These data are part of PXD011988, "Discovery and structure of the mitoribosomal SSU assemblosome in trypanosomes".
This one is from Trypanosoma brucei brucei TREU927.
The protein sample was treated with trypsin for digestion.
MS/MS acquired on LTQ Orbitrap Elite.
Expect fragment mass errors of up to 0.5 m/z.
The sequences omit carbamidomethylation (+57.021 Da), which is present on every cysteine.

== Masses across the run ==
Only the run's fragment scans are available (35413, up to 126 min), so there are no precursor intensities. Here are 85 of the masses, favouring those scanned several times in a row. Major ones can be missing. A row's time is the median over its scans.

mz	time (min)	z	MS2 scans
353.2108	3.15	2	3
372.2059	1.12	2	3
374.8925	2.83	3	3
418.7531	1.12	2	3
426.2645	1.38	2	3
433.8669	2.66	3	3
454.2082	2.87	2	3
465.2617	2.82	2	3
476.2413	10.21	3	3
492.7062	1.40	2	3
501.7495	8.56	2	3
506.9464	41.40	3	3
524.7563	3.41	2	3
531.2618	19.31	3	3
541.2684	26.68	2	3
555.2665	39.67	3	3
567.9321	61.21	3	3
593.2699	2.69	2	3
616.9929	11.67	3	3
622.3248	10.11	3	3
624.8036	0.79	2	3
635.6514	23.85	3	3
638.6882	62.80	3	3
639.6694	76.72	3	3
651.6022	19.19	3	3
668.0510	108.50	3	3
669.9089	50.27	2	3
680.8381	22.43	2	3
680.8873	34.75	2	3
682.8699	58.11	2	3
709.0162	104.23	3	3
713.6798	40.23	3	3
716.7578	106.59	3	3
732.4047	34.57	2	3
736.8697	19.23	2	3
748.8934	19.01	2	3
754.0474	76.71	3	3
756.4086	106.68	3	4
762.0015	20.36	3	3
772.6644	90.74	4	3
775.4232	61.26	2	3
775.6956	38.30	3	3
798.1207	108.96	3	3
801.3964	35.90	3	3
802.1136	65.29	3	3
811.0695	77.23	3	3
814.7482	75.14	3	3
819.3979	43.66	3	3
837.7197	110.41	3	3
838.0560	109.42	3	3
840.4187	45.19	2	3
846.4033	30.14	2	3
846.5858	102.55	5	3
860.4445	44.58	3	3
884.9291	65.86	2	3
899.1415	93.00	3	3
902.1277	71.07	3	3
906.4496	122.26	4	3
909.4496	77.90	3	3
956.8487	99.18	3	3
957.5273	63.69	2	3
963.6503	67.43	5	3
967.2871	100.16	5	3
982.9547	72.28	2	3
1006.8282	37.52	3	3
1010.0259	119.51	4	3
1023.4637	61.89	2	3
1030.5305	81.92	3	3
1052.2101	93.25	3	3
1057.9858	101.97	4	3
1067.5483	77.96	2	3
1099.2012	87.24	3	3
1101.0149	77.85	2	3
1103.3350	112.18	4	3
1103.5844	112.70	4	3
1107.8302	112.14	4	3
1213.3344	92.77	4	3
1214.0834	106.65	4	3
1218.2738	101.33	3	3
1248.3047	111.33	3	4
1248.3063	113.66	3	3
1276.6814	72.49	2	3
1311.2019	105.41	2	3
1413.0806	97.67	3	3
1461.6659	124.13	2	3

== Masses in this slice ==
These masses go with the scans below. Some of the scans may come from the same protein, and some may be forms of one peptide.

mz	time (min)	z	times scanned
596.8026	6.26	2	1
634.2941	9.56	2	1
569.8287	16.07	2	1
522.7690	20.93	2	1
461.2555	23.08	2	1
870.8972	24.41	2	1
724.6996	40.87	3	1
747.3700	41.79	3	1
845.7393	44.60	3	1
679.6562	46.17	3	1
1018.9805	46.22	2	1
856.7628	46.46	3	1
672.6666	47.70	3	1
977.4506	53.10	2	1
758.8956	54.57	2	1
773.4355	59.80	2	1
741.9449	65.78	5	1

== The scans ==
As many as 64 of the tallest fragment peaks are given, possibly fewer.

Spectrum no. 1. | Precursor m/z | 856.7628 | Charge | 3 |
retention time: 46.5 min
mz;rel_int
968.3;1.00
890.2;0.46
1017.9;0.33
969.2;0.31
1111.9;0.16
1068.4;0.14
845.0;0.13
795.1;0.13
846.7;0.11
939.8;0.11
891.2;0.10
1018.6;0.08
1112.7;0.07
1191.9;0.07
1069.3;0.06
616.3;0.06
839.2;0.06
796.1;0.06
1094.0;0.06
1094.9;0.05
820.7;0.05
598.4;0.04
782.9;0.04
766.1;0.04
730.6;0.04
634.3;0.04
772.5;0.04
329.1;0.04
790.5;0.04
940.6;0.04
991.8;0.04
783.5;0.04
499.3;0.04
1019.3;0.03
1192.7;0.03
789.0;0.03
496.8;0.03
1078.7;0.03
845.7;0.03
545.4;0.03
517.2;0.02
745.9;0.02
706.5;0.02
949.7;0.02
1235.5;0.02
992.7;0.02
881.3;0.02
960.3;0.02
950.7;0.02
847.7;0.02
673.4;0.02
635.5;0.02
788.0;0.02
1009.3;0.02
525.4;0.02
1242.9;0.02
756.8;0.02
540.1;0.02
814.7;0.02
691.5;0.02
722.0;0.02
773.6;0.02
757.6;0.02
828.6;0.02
Likeliest peptide: VSCSTVGVSTTTFYSPVLHGDVVR
Probability correct: 0.99
Protein: HotDog ACOT-type domain-containing protein (Tb03.26J7.470, Q580L6)
Identified fragments:
545.4 → y5
991.8 → y9
1078.7 → y10
846.7 → y15^2
890.2 → y16^2
939.8 → y17^2
968.3 → y18^2
1017.9 → y19^2
1068.4 → y20^2
1111.9 → y21^2
634.3 → b6
790.5 → b8
329.1 → b3-H2O
517.2 → b5-H2O
616.3 → b6-H2O
795.1 → y22^3 or y7
635.5 → b6 iso1
992.7 → y9 iso1

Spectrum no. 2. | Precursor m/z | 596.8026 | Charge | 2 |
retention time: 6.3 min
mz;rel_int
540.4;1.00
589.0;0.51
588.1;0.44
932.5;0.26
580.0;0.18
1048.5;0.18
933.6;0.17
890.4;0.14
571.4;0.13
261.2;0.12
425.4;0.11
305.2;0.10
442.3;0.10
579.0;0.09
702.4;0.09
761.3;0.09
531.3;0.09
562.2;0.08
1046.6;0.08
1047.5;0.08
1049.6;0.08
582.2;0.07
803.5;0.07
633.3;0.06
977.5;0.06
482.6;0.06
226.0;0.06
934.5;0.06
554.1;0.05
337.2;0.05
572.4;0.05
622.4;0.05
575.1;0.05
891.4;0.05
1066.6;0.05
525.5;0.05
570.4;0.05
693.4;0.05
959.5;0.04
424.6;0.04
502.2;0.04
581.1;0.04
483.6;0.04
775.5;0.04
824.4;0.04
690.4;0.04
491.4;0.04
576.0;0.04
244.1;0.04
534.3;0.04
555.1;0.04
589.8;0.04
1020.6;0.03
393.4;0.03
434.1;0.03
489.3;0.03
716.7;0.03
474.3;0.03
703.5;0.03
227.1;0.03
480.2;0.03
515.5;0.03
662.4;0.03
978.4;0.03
Likeliest peptide: RSVVEMTENK
Probability correct: 0.99
Protein: Kinesin-like protein (Tb08.26A17.630, Q57XC6)
Identified fragments:
261.2 → y2
491.4 → y4
622.4 → y5
442.3 → b4
571.4 → b5
702.4 → b6
803.5 → b7
932.5 → b8
1046.6 → b9
474.3 → y4-NH3
425.4 → b4-NH3
588.1 → p-H2O^2
572.4 → b5 iso1
703.5 → b6 iso1
933.6 → b8 iso1

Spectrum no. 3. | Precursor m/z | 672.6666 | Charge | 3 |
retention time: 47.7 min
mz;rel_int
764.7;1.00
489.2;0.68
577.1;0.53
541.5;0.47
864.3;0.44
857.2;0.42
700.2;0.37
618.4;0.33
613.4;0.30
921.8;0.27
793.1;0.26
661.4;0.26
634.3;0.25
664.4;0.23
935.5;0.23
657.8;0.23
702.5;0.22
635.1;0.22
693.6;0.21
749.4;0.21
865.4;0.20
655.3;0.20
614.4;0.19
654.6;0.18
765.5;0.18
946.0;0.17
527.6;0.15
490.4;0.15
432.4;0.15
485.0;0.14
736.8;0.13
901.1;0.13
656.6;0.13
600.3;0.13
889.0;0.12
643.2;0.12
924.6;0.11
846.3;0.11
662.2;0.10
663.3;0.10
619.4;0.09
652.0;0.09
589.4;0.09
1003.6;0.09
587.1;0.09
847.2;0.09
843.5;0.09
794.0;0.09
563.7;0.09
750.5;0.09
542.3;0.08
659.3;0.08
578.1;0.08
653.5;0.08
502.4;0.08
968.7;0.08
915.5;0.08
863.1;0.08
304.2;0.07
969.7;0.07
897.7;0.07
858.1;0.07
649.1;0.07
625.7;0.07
Likeliest peptide: VRPFIPEELADMEGQER
Probability correct: 0.99
Protein: Kinesin-like protein (Tb08.26A17.630, Q57XC6)
Identified fragments:
304.2 → y2
489.2 → y4
618.4 → y5
749.4 → y6
864.3 → y7
935.5 → y8
589.4 → y10^2
702.5 → y12^2
613.4 → b5
968.7 → b8
485.0 → b8^2
541.5 → b9^2
577.1 → b10^2
700.2 → b12^2
764.7 → b13^2
793.1 → b14^2
857.2 → b15^2
600.3 → y5-H2O
490.4 → y4 iso1
619.4 → y5 iso1
750.5 → y6 iso1
865.4 → y7 iso1

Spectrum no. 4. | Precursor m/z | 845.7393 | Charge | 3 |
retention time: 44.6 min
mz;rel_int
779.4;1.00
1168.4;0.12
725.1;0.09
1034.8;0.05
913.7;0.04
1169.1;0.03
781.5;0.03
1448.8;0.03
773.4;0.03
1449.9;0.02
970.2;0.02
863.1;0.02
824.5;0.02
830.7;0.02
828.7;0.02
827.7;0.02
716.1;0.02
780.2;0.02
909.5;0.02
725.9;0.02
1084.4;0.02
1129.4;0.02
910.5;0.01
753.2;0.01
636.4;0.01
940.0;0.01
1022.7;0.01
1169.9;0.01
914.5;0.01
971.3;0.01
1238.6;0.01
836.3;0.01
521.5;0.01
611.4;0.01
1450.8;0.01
Likeliest peptide: TVPAVELTDENDVSYHN[+0.9840]GYLAAR
Probability correct: 0.55
Other contenders: TVPAVELTDEN[+0.9840]DVSYHNGYLAAR (prob. 0.10)
Protein: HotDog ACOT-type domain-containing protein (Tb03.26J7.470, Q580L6), if the peptide is right
Identified fragments for the leading candidate:
863.1 → y15^2
913.7 → y16^2
970.2 → y17^2
1034.8 → y18^2
1168.4 → y21^2
779.4 → y21^3

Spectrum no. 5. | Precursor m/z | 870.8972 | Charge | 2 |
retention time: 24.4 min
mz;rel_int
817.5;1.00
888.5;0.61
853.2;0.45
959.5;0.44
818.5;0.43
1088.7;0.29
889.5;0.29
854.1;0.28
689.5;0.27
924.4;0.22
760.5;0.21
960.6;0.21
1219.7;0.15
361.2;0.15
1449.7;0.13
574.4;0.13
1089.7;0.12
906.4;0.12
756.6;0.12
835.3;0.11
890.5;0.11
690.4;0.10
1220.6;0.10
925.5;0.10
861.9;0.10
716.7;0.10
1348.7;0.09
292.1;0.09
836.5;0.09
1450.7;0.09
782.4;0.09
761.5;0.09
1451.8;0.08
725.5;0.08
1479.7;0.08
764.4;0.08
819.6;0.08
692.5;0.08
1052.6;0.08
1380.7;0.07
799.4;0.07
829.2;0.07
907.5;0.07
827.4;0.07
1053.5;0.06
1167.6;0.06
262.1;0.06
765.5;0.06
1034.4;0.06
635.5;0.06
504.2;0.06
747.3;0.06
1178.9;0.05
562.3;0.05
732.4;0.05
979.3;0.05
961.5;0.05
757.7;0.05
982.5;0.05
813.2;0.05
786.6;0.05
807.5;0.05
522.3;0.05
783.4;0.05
Likeliest peptide: YQTEMEAAGADNVVSR
Probability correct: 0.99
Protein: Kinesin-like protein (Tb08.26A17.630, Q57XC6)
Identified fragments:
262.1 → y2
361.2 → y3
574.4 → y5
689.5 → y6
760.5 → y7
817.5 → y8
888.5 → y9
959.5 → y10
1088.7 → y11
1219.7 → y12
1348.7 → y13
1449.7 → y14
725.5 → y14^2
292.1 → b2
522.3 → b4
782.4 → b6
853.2 → b7
924.4 → b8
1052.6 → b10
1167.6 → b11
1380.7 → b13
1479.7 → b14
799.4 → y8-H2O
504.2 → b4-H2O
764.4 → b6-H2O
835.3 → b7-H2O
906.4 → b8-H2O
1034.4 → b10-H2O
861.9 → p-H2O^2
690.4 → y6 iso1
761.5 → y7 iso1
783.4 → b6 iso1
818.5 → y8 iso1
854.1 → b7 iso1
889.5 → y9 iso1
925.5 → b8 iso1
960.6 → y10 iso1
1089.7 → y11 iso1
1220.6 → y12 iso1
1450.7 → y14 iso1

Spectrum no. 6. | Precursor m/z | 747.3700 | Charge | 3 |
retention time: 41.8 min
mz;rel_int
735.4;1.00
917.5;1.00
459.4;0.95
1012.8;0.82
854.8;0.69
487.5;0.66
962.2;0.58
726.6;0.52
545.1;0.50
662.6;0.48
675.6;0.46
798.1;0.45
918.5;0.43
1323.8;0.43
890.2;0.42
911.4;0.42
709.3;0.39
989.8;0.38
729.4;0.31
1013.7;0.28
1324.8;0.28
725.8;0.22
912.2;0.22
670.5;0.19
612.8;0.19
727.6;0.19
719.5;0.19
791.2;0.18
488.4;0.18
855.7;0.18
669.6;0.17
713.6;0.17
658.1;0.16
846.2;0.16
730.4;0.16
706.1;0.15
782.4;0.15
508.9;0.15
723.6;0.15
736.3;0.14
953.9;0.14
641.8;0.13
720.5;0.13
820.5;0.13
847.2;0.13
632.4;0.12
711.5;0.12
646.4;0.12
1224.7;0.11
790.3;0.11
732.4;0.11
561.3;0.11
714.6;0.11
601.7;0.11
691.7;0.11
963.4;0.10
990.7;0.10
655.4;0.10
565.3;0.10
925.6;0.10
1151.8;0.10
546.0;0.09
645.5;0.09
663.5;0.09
Likeliest peptide: FDAQALIAAHGEVPTSAEGEAR
Probability correct: 0.99
Protein: Small ribosomal subunit protein eS1 (Tb10.70.3360, Q38BK6)
Identified fragments:
561.3 → y5
632.4 → y6
719.5 → y7
820.5 → y8
917.5 → y9
459.4 → y9^2
508.9 → y10^2
601.7 → y12^2
670.5 → y13^2
706.1 → y14^2
798.1 → y16^2
854.8 → y17^2
890.2 → y18^2
953.9 → y19^2
989.8 → y20^2
646.4 → b6
1224.7 → b12
612.8 → b12^2
1323.8 → b13
662.6 → b13^2
918.5 → y9 iso1
1324.8 → b13 iso1

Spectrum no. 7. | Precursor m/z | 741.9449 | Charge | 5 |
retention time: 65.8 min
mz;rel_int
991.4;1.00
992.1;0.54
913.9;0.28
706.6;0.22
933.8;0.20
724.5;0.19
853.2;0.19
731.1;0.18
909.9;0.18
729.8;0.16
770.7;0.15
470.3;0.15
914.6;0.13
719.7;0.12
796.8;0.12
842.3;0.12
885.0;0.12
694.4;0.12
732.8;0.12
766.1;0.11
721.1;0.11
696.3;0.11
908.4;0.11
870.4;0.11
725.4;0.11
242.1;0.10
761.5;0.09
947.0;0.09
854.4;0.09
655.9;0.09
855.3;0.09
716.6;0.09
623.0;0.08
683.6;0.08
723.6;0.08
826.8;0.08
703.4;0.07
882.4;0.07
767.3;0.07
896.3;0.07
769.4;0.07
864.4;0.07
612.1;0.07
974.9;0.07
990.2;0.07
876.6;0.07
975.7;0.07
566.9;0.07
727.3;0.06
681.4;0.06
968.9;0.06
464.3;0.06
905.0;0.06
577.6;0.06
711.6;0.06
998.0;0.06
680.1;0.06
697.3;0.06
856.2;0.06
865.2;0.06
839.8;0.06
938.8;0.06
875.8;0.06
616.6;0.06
Likeliest peptide: unidentified

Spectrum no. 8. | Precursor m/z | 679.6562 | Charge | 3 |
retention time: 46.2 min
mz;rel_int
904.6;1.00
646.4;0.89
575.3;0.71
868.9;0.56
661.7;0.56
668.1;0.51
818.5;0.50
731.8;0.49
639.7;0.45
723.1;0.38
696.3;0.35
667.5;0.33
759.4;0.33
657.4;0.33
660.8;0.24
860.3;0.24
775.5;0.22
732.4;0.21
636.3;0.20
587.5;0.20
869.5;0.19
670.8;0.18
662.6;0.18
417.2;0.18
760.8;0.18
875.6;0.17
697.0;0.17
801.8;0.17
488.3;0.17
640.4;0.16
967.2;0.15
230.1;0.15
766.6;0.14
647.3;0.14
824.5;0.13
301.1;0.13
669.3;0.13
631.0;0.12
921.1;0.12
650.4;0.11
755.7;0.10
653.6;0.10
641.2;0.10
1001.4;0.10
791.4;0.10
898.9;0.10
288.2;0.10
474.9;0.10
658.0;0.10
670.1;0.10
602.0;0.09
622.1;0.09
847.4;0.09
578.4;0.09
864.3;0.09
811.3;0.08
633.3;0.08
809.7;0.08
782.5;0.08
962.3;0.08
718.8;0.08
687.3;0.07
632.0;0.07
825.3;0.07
Likeliest peptide: NDATDEAFREELASAELR
Probability correct: 0.99
Protein: Kinesin-like protein (Tb08.26A17.630, Q57XC6)
Identified fragments:
417.2 → y3
488.3 → y4
575.3 → y5
646.4 → y6
759.4 → y7
587.5 → y10^2
660.8 → y11^2
818.5 → y14^2
868.9 → y15^2
904.6 → y16^2
962.3 → y17^2
230.1 → b2
301.1 → b3
864.3 → b8
639.7 → b11^2
731.8 → b13^2
775.5 → b14^2
875.6 → b16^2
801.8 → b15-H2O^2
288.2 → y2 or y5^2
696.3 → b12^2 or y12^2
647.3 → y6 iso1

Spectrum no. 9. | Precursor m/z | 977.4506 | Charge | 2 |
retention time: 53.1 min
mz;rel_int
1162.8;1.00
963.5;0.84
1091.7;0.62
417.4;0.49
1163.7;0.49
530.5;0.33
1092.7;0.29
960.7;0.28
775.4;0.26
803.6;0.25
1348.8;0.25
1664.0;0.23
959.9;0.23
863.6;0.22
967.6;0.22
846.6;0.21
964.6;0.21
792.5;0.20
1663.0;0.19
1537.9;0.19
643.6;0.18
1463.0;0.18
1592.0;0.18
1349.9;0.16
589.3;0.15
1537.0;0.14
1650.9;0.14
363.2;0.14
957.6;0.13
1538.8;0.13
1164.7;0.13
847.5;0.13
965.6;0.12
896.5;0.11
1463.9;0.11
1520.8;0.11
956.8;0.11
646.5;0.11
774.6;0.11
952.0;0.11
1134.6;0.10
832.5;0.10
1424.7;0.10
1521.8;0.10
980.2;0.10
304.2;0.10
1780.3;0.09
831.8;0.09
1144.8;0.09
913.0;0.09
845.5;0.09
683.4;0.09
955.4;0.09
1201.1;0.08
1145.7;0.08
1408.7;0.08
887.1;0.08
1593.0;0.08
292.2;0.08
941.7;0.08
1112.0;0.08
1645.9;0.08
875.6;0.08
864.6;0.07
Likeliest peptide: YQAENWAQCCLLLER
Probability correct: 0.99
Protein: Kinesin-like protein (Tb08.26A17.630, Q57XC6)
Identified fragments:
304.2 → y2
417.4 → y3
530.5 → y4
643.6 → y5
803.6 → y6
963.5 → y7
1091.7 → y8
1162.8 → y9
1348.8 → y10
1463.0 → y11
1592.0 → y12
1663.0 → y13
292.2 → b2
363.2 → b3
792.5 → b6
863.6 → b7
1424.7 → b11
1537.9 → b12
1650.9 → b13
1645.9 → y13-NH3
589.3 → b5-NH3
774.6 → b6-H2O
775.4 → b6-NH3
845.5 → b7-H2O
846.6 → b7-NH3
1134.6 → b9-NH3
1520.8 → b12-NH3
847.5 → b7-NH3 iso1
864.6 → b7 iso1
964.6 → y7 iso1
1092.7 → y8 iso1
1163.7 → y9 iso1
1349.9 → y10 iso1
1463.9 → y11 iso1
1521.8 → b12-NH3 iso1
1538.8 → b12 iso1
1593.0 → y12 iso1
1664.0 → y13 iso1

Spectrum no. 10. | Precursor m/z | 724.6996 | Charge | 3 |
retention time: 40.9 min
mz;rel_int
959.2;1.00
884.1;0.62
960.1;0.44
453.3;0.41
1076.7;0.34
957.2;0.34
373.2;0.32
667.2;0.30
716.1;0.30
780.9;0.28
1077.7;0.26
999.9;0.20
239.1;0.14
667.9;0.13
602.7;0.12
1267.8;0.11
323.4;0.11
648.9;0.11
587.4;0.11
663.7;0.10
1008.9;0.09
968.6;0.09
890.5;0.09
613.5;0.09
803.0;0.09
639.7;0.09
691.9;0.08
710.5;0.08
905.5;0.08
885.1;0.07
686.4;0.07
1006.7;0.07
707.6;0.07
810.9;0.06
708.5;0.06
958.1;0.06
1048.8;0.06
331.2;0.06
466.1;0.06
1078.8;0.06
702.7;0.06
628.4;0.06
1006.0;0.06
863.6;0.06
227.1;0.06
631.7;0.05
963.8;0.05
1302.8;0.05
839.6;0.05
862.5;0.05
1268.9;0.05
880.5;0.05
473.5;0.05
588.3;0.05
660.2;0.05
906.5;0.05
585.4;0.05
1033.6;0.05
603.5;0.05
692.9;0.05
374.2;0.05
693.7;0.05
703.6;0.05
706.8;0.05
Relative to scan 3, the neutral mass is about 156.10 Da heavier. Shared peaks include scan 3's b5 and b8. Shifted by that mass: scan 3's y6 to 905.5 (y7 here).
Likeliest peptide: VRPFIPEELADMEGQERR
Probability correct: 0.99
Protein: Kinesin-like protein (Tb08.26A17.630, Q57XC6)
Identified fragments:
331.2 → y2
323.4 → y5^2
905.5 → y7
453.3 → y7^2
602.7 → y10^2
959.2 → y16^2
639.7 → y16^3
691.9 → y17^3
613.5 → b5
710.5 → b6
839.6 → b7
968.6 → b8
1267.8 → b11
999.9 → b17^2
628.4 → y5-NH3
239.1 → b2-NH3
906.5 → y7 iso1
1268.9 → b11 iso1

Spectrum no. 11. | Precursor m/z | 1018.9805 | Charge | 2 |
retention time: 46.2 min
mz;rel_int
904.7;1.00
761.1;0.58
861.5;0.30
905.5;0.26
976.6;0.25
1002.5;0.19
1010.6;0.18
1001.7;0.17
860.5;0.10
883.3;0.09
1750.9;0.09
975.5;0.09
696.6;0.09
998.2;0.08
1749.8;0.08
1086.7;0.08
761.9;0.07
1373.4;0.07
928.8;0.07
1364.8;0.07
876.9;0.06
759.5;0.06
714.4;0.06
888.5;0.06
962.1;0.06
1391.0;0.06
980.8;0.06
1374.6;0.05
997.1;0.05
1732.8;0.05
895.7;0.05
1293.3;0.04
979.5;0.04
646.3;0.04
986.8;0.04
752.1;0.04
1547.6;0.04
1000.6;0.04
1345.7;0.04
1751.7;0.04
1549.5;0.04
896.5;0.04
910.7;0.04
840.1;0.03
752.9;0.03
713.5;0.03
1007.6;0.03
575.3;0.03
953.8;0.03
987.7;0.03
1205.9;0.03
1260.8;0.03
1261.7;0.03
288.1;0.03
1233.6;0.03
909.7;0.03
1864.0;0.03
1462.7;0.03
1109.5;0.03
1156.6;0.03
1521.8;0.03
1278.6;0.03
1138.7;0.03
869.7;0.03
The same neutral mass as scan 8, in a different charge state and at about the same time. The peaks in common include that scan's y5, y7, y16^2 and y17^2.
Likeliest peptide: NDATDEAFREELASAELR
Probability correct: 0.99
Protein: Kinesin-like protein (Tb08.26A17.630, Q57XC6)
Identified fragments:
288.1 → y2
575.3 → y5
759.5 → y7
888.5 → y8
761.1 → y13^2
904.7 → y16^2
962.1 → y17^2
1278.6 → b11
1462.7 → b13
1549.5 → b14
1749.8 → b16
1000.6 → y9-NH3
1156.6 → y10-NH3
1002.5 → b9-H2O
1261.7 → b11-NH3
1732.8 → b16-NH3
1521.8 → a14
696.6 → y12^2 or b12^2
1750.9 → b16 iso1

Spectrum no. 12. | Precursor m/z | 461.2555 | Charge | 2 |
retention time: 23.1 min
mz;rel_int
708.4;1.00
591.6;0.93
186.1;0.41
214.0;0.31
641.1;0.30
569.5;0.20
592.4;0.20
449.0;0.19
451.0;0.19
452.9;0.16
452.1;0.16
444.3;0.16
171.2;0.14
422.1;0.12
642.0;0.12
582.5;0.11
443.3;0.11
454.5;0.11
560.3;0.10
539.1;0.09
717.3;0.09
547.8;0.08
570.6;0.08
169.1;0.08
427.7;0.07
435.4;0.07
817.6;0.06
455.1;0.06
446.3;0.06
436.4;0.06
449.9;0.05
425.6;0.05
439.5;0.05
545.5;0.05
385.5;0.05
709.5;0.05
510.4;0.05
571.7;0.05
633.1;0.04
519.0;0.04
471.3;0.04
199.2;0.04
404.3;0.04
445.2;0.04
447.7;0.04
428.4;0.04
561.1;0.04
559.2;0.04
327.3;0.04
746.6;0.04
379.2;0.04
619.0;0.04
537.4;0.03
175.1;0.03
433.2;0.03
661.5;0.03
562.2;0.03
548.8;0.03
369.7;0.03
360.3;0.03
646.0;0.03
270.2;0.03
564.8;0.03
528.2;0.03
Likeliest peptide: NVYDVIAK
Probability correct: 0.95
Protein: Kinesin-like protein (Tb08.26A17.630, Q57XC6)
Identified fragments:
708.4 → y6
214.0 → b2
591.6 → b5
360.3 → b3-NH3
186.1 → a2
592.4 → b5 iso1
709.5 → y6 iso1

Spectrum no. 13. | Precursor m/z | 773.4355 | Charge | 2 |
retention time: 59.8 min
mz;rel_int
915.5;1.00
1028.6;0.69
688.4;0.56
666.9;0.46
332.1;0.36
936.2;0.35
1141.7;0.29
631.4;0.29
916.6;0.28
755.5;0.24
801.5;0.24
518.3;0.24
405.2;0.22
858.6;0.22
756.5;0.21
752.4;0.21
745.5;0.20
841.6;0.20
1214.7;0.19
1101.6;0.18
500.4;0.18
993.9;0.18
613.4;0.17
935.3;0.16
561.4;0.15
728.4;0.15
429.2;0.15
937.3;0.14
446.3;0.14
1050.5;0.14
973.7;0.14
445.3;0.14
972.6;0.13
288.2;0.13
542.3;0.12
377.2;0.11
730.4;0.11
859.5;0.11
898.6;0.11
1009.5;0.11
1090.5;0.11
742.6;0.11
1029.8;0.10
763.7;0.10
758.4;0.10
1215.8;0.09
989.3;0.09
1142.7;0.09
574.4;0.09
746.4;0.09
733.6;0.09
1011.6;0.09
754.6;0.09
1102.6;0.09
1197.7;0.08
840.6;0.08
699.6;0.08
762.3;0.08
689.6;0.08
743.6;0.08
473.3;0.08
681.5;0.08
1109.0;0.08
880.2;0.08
Likeliest peptide: ASFVLINLNEIGQK
Probability correct: 0.99
Protein: HotDog ACOT-type domain-containing protein (Tb03.26J7.470, Q580L6)
Identified fragments:
332.1 → y3
445.3 → y4
574.4 → y5
688.4 → y6
801.5 → y7
915.5 → y8
1028.6 → y9
1141.7 → y10
405.2 → b4
518.3 → b5
631.4 → b6
745.5 → b7
858.6 → b8
972.6 → b9
1101.6 → b10
1214.7 → b11
1011.6 → y9-NH3
288.2 → b3-H2O
500.4 → b5-H2O
613.4 → b6-H2O
728.4 → b7-NH3
841.6 → b8-NH3
1197.7 → b11-NH3
377.2 → a4
689.6 → y6 iso1
746.4 → b7 iso1
859.5 → b8 iso1
916.6 → y8 iso1
1029.8 → y9 iso1
1102.6 → b10 iso1
1142.7 → y10 iso1
1215.8 → b11 iso1

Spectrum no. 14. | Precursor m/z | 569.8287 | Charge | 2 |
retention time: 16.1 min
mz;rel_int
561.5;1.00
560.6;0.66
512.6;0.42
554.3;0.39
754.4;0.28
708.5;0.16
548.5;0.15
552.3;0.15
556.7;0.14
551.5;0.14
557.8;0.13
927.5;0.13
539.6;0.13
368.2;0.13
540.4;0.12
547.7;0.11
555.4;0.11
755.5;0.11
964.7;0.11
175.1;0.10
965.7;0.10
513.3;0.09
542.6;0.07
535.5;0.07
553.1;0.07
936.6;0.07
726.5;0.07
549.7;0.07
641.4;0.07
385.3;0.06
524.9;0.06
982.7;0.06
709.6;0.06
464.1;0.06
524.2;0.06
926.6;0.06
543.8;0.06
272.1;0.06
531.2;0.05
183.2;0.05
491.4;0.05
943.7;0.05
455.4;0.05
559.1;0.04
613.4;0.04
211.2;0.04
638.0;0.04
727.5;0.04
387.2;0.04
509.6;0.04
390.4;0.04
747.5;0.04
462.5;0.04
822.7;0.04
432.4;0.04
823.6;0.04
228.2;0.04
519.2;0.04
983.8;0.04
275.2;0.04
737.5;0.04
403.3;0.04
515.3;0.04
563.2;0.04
Likeliest peptide: RCNPIIPLR
Probability correct: 0.99
Protein: Small ribosomal subunit protein eS1 (Tb10.70.3360, Q38BK6)
Identified fragments:
175.1 → y1
385.3 → y3
708.5 → y6
641.4 → b5
754.4 → b6
964.7 → b8
368.2 → y3-NH3
737.5 → b6-NH3
403.3 → a3
936.6 → a8
560.6 → p-H2O^2
709.6 → y6 iso1
755.5 → b6 iso1

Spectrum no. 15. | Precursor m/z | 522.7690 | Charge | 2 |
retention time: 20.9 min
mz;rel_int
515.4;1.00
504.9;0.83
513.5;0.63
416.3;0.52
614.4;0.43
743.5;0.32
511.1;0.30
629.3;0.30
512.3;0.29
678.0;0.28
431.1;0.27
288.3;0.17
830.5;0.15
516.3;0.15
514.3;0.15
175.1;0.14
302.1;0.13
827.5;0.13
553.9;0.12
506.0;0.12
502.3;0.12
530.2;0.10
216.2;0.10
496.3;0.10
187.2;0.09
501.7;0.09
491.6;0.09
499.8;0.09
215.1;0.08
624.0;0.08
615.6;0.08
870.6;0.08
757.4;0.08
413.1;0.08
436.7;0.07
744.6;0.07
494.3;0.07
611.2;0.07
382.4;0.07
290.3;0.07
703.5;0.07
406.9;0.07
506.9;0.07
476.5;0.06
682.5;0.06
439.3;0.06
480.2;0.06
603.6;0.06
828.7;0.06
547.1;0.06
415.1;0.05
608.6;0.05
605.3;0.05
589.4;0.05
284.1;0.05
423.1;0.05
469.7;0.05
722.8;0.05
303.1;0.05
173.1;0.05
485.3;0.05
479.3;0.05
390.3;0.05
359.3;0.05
Likeliest peptide: DGEEVVQLR
Probability correct: 0.99
Protein: Kinesin-like protein (Tb08.26A17.630, Q57XC6)
Identified fragments:
175.1 → y1
288.3 → y2
416.3 → y3
515.4 → y4
614.4 → y5
743.5 → y6
436.7 → y7^2
173.1 → b2
302.1 → b3
431.1 → b4
530.2 → b5
629.3 → b6
757.4 → b7
870.6 → b8
284.1 → b3-H2O
413.1 → b4-H2O
611.2 → b6-H2O
513.5 → p-H2O^2
516.3 → y4 iso1
615.6 → y5 iso1
744.6 → y6 iso1

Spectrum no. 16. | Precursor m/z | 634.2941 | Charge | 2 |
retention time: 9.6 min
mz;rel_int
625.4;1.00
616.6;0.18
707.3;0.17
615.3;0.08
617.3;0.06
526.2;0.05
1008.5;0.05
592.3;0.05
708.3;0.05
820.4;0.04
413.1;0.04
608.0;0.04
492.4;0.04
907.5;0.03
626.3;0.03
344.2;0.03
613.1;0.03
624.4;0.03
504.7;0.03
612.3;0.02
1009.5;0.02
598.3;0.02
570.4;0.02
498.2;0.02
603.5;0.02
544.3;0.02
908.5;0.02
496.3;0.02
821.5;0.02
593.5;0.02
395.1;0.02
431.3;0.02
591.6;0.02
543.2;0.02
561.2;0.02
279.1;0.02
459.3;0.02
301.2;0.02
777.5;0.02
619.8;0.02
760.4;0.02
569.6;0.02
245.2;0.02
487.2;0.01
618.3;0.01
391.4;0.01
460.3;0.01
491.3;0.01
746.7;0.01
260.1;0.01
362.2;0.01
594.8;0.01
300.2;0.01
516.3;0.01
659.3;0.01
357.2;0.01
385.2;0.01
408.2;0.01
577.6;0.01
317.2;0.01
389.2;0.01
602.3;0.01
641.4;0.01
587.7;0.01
Likeliest peptide: QMTSIDTETNK
Probability correct: 0.99
Protein: Kinesin-like protein (Tb08.26A17.630, Q57XC6)
Identified fragments:
592.3 → y5
707.3 → y6
820.4 → y7
907.5 → y8
1008.5 → y9
504.7 → y9^2
570.4 → y10^2
344.2 → b3-NH3
625.4 → p-H2O^2
708.3 → y6 iso1
821.5 → y7 iso1
908.5 → y8 iso1
1009.5 → y9 iso1

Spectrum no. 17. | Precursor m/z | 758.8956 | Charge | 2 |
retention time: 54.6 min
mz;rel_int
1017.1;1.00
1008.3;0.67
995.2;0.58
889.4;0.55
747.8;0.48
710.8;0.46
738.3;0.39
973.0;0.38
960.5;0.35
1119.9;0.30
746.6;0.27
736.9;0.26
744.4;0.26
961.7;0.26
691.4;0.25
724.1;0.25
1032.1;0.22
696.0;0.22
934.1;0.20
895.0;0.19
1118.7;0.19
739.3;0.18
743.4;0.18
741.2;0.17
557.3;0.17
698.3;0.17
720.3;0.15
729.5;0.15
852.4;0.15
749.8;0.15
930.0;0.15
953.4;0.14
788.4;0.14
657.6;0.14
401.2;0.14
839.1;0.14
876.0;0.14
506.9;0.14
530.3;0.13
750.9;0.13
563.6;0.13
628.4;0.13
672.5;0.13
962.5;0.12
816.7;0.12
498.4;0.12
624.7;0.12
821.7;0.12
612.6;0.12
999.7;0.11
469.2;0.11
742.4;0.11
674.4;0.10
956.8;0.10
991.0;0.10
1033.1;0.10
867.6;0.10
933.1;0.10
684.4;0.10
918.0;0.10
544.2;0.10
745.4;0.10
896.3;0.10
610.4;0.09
Likeliest peptide: GLDLSAATEEELLR
Probability correct: 0.90
Protein: HotDog ACOT-type domain-containing protein (Tb03.26J7.470, Q580L6)
Identified fragments:
401.2 → y3
530.3 → y4
788.4 → y6
889.4 → y7
960.5 → y8
1118.7 → y10
557.3 → b6
628.4 → b7
729.5 → b8
610.4 → b7-H2O
749.8 → p-H2O^2
961.7 → y8 iso1

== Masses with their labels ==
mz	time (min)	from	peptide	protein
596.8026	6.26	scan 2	RSVVEMTENK	Tb08.26A17.630
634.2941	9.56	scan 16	QMTSIDTETNK	Tb08.26A17.630
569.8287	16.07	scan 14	RCNPIIPLR	Small ribosomal subunit protein eS1 (Q38BK6)
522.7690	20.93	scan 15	DGEEVVQLR	Tb08.26A17.630
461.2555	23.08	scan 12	NVYDVIAK	Tb08.26A17.630
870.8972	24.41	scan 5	YQTEMEAAGADNVVSR	Tb08.26A17.630
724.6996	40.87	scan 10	VRPFIPEELADMEGQERR	Tb08.26A17.630
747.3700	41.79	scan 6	FDAQALIAAHGEVPTSAEGEAR	Small ribosomal subunit protein eS1 (Q38BK6)
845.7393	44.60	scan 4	TVPAVELTDENDVSYHN[+0.9840]GYLAAR (uncertain)	Tb03.26J7.470, if the peptide is right
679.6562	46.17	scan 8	NDATDEAFREELASAELR	Tb08.26A17.630
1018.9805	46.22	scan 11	NDATDEAFREELASAELR	Tb08.26A17.630
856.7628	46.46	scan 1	VSCSTVGVSTTTFYSPVLHGDVVR	Tb03.26J7.470
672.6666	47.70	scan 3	VRPFIPEELADMEGQER	Tb08.26A17.630
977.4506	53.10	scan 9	YQAENWAQCCLLLER	Tb08.26A17.630
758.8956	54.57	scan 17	GLDLSAATEEELLR	Tb03.26J7.470
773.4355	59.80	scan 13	ASFVLINLNEIGQK	Tb03.26J7.470
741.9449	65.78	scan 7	unassigned	-

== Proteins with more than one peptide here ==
- Scans 1, 13 and 17: 3 peptides of HotDog ACOT-type domain-containing protein (Tb03.26J7.470, Q580L6). These scans cover residues 85-108, 320-333 and 339-352 of its 368 residues. Scan 4 may belong here too.
- Scans 2, 3, 5, 8, 9, 10, 11, 12, 15 and 16: 9 peptides of Kinesin-like protein (Tb08.26A17.630, Q57XC6). These scans cover residues 91-117, 165-172, 296-310, 538-548, 630-663 and 715-723 of its 750 residues.
- Scans 6 and 14: 2 peptides of Small ribosomal subunit protein eS1 (Tb10.70.3360, Q38BK6). These scans cover residues 202-210 and 225-246 of its 256 residues.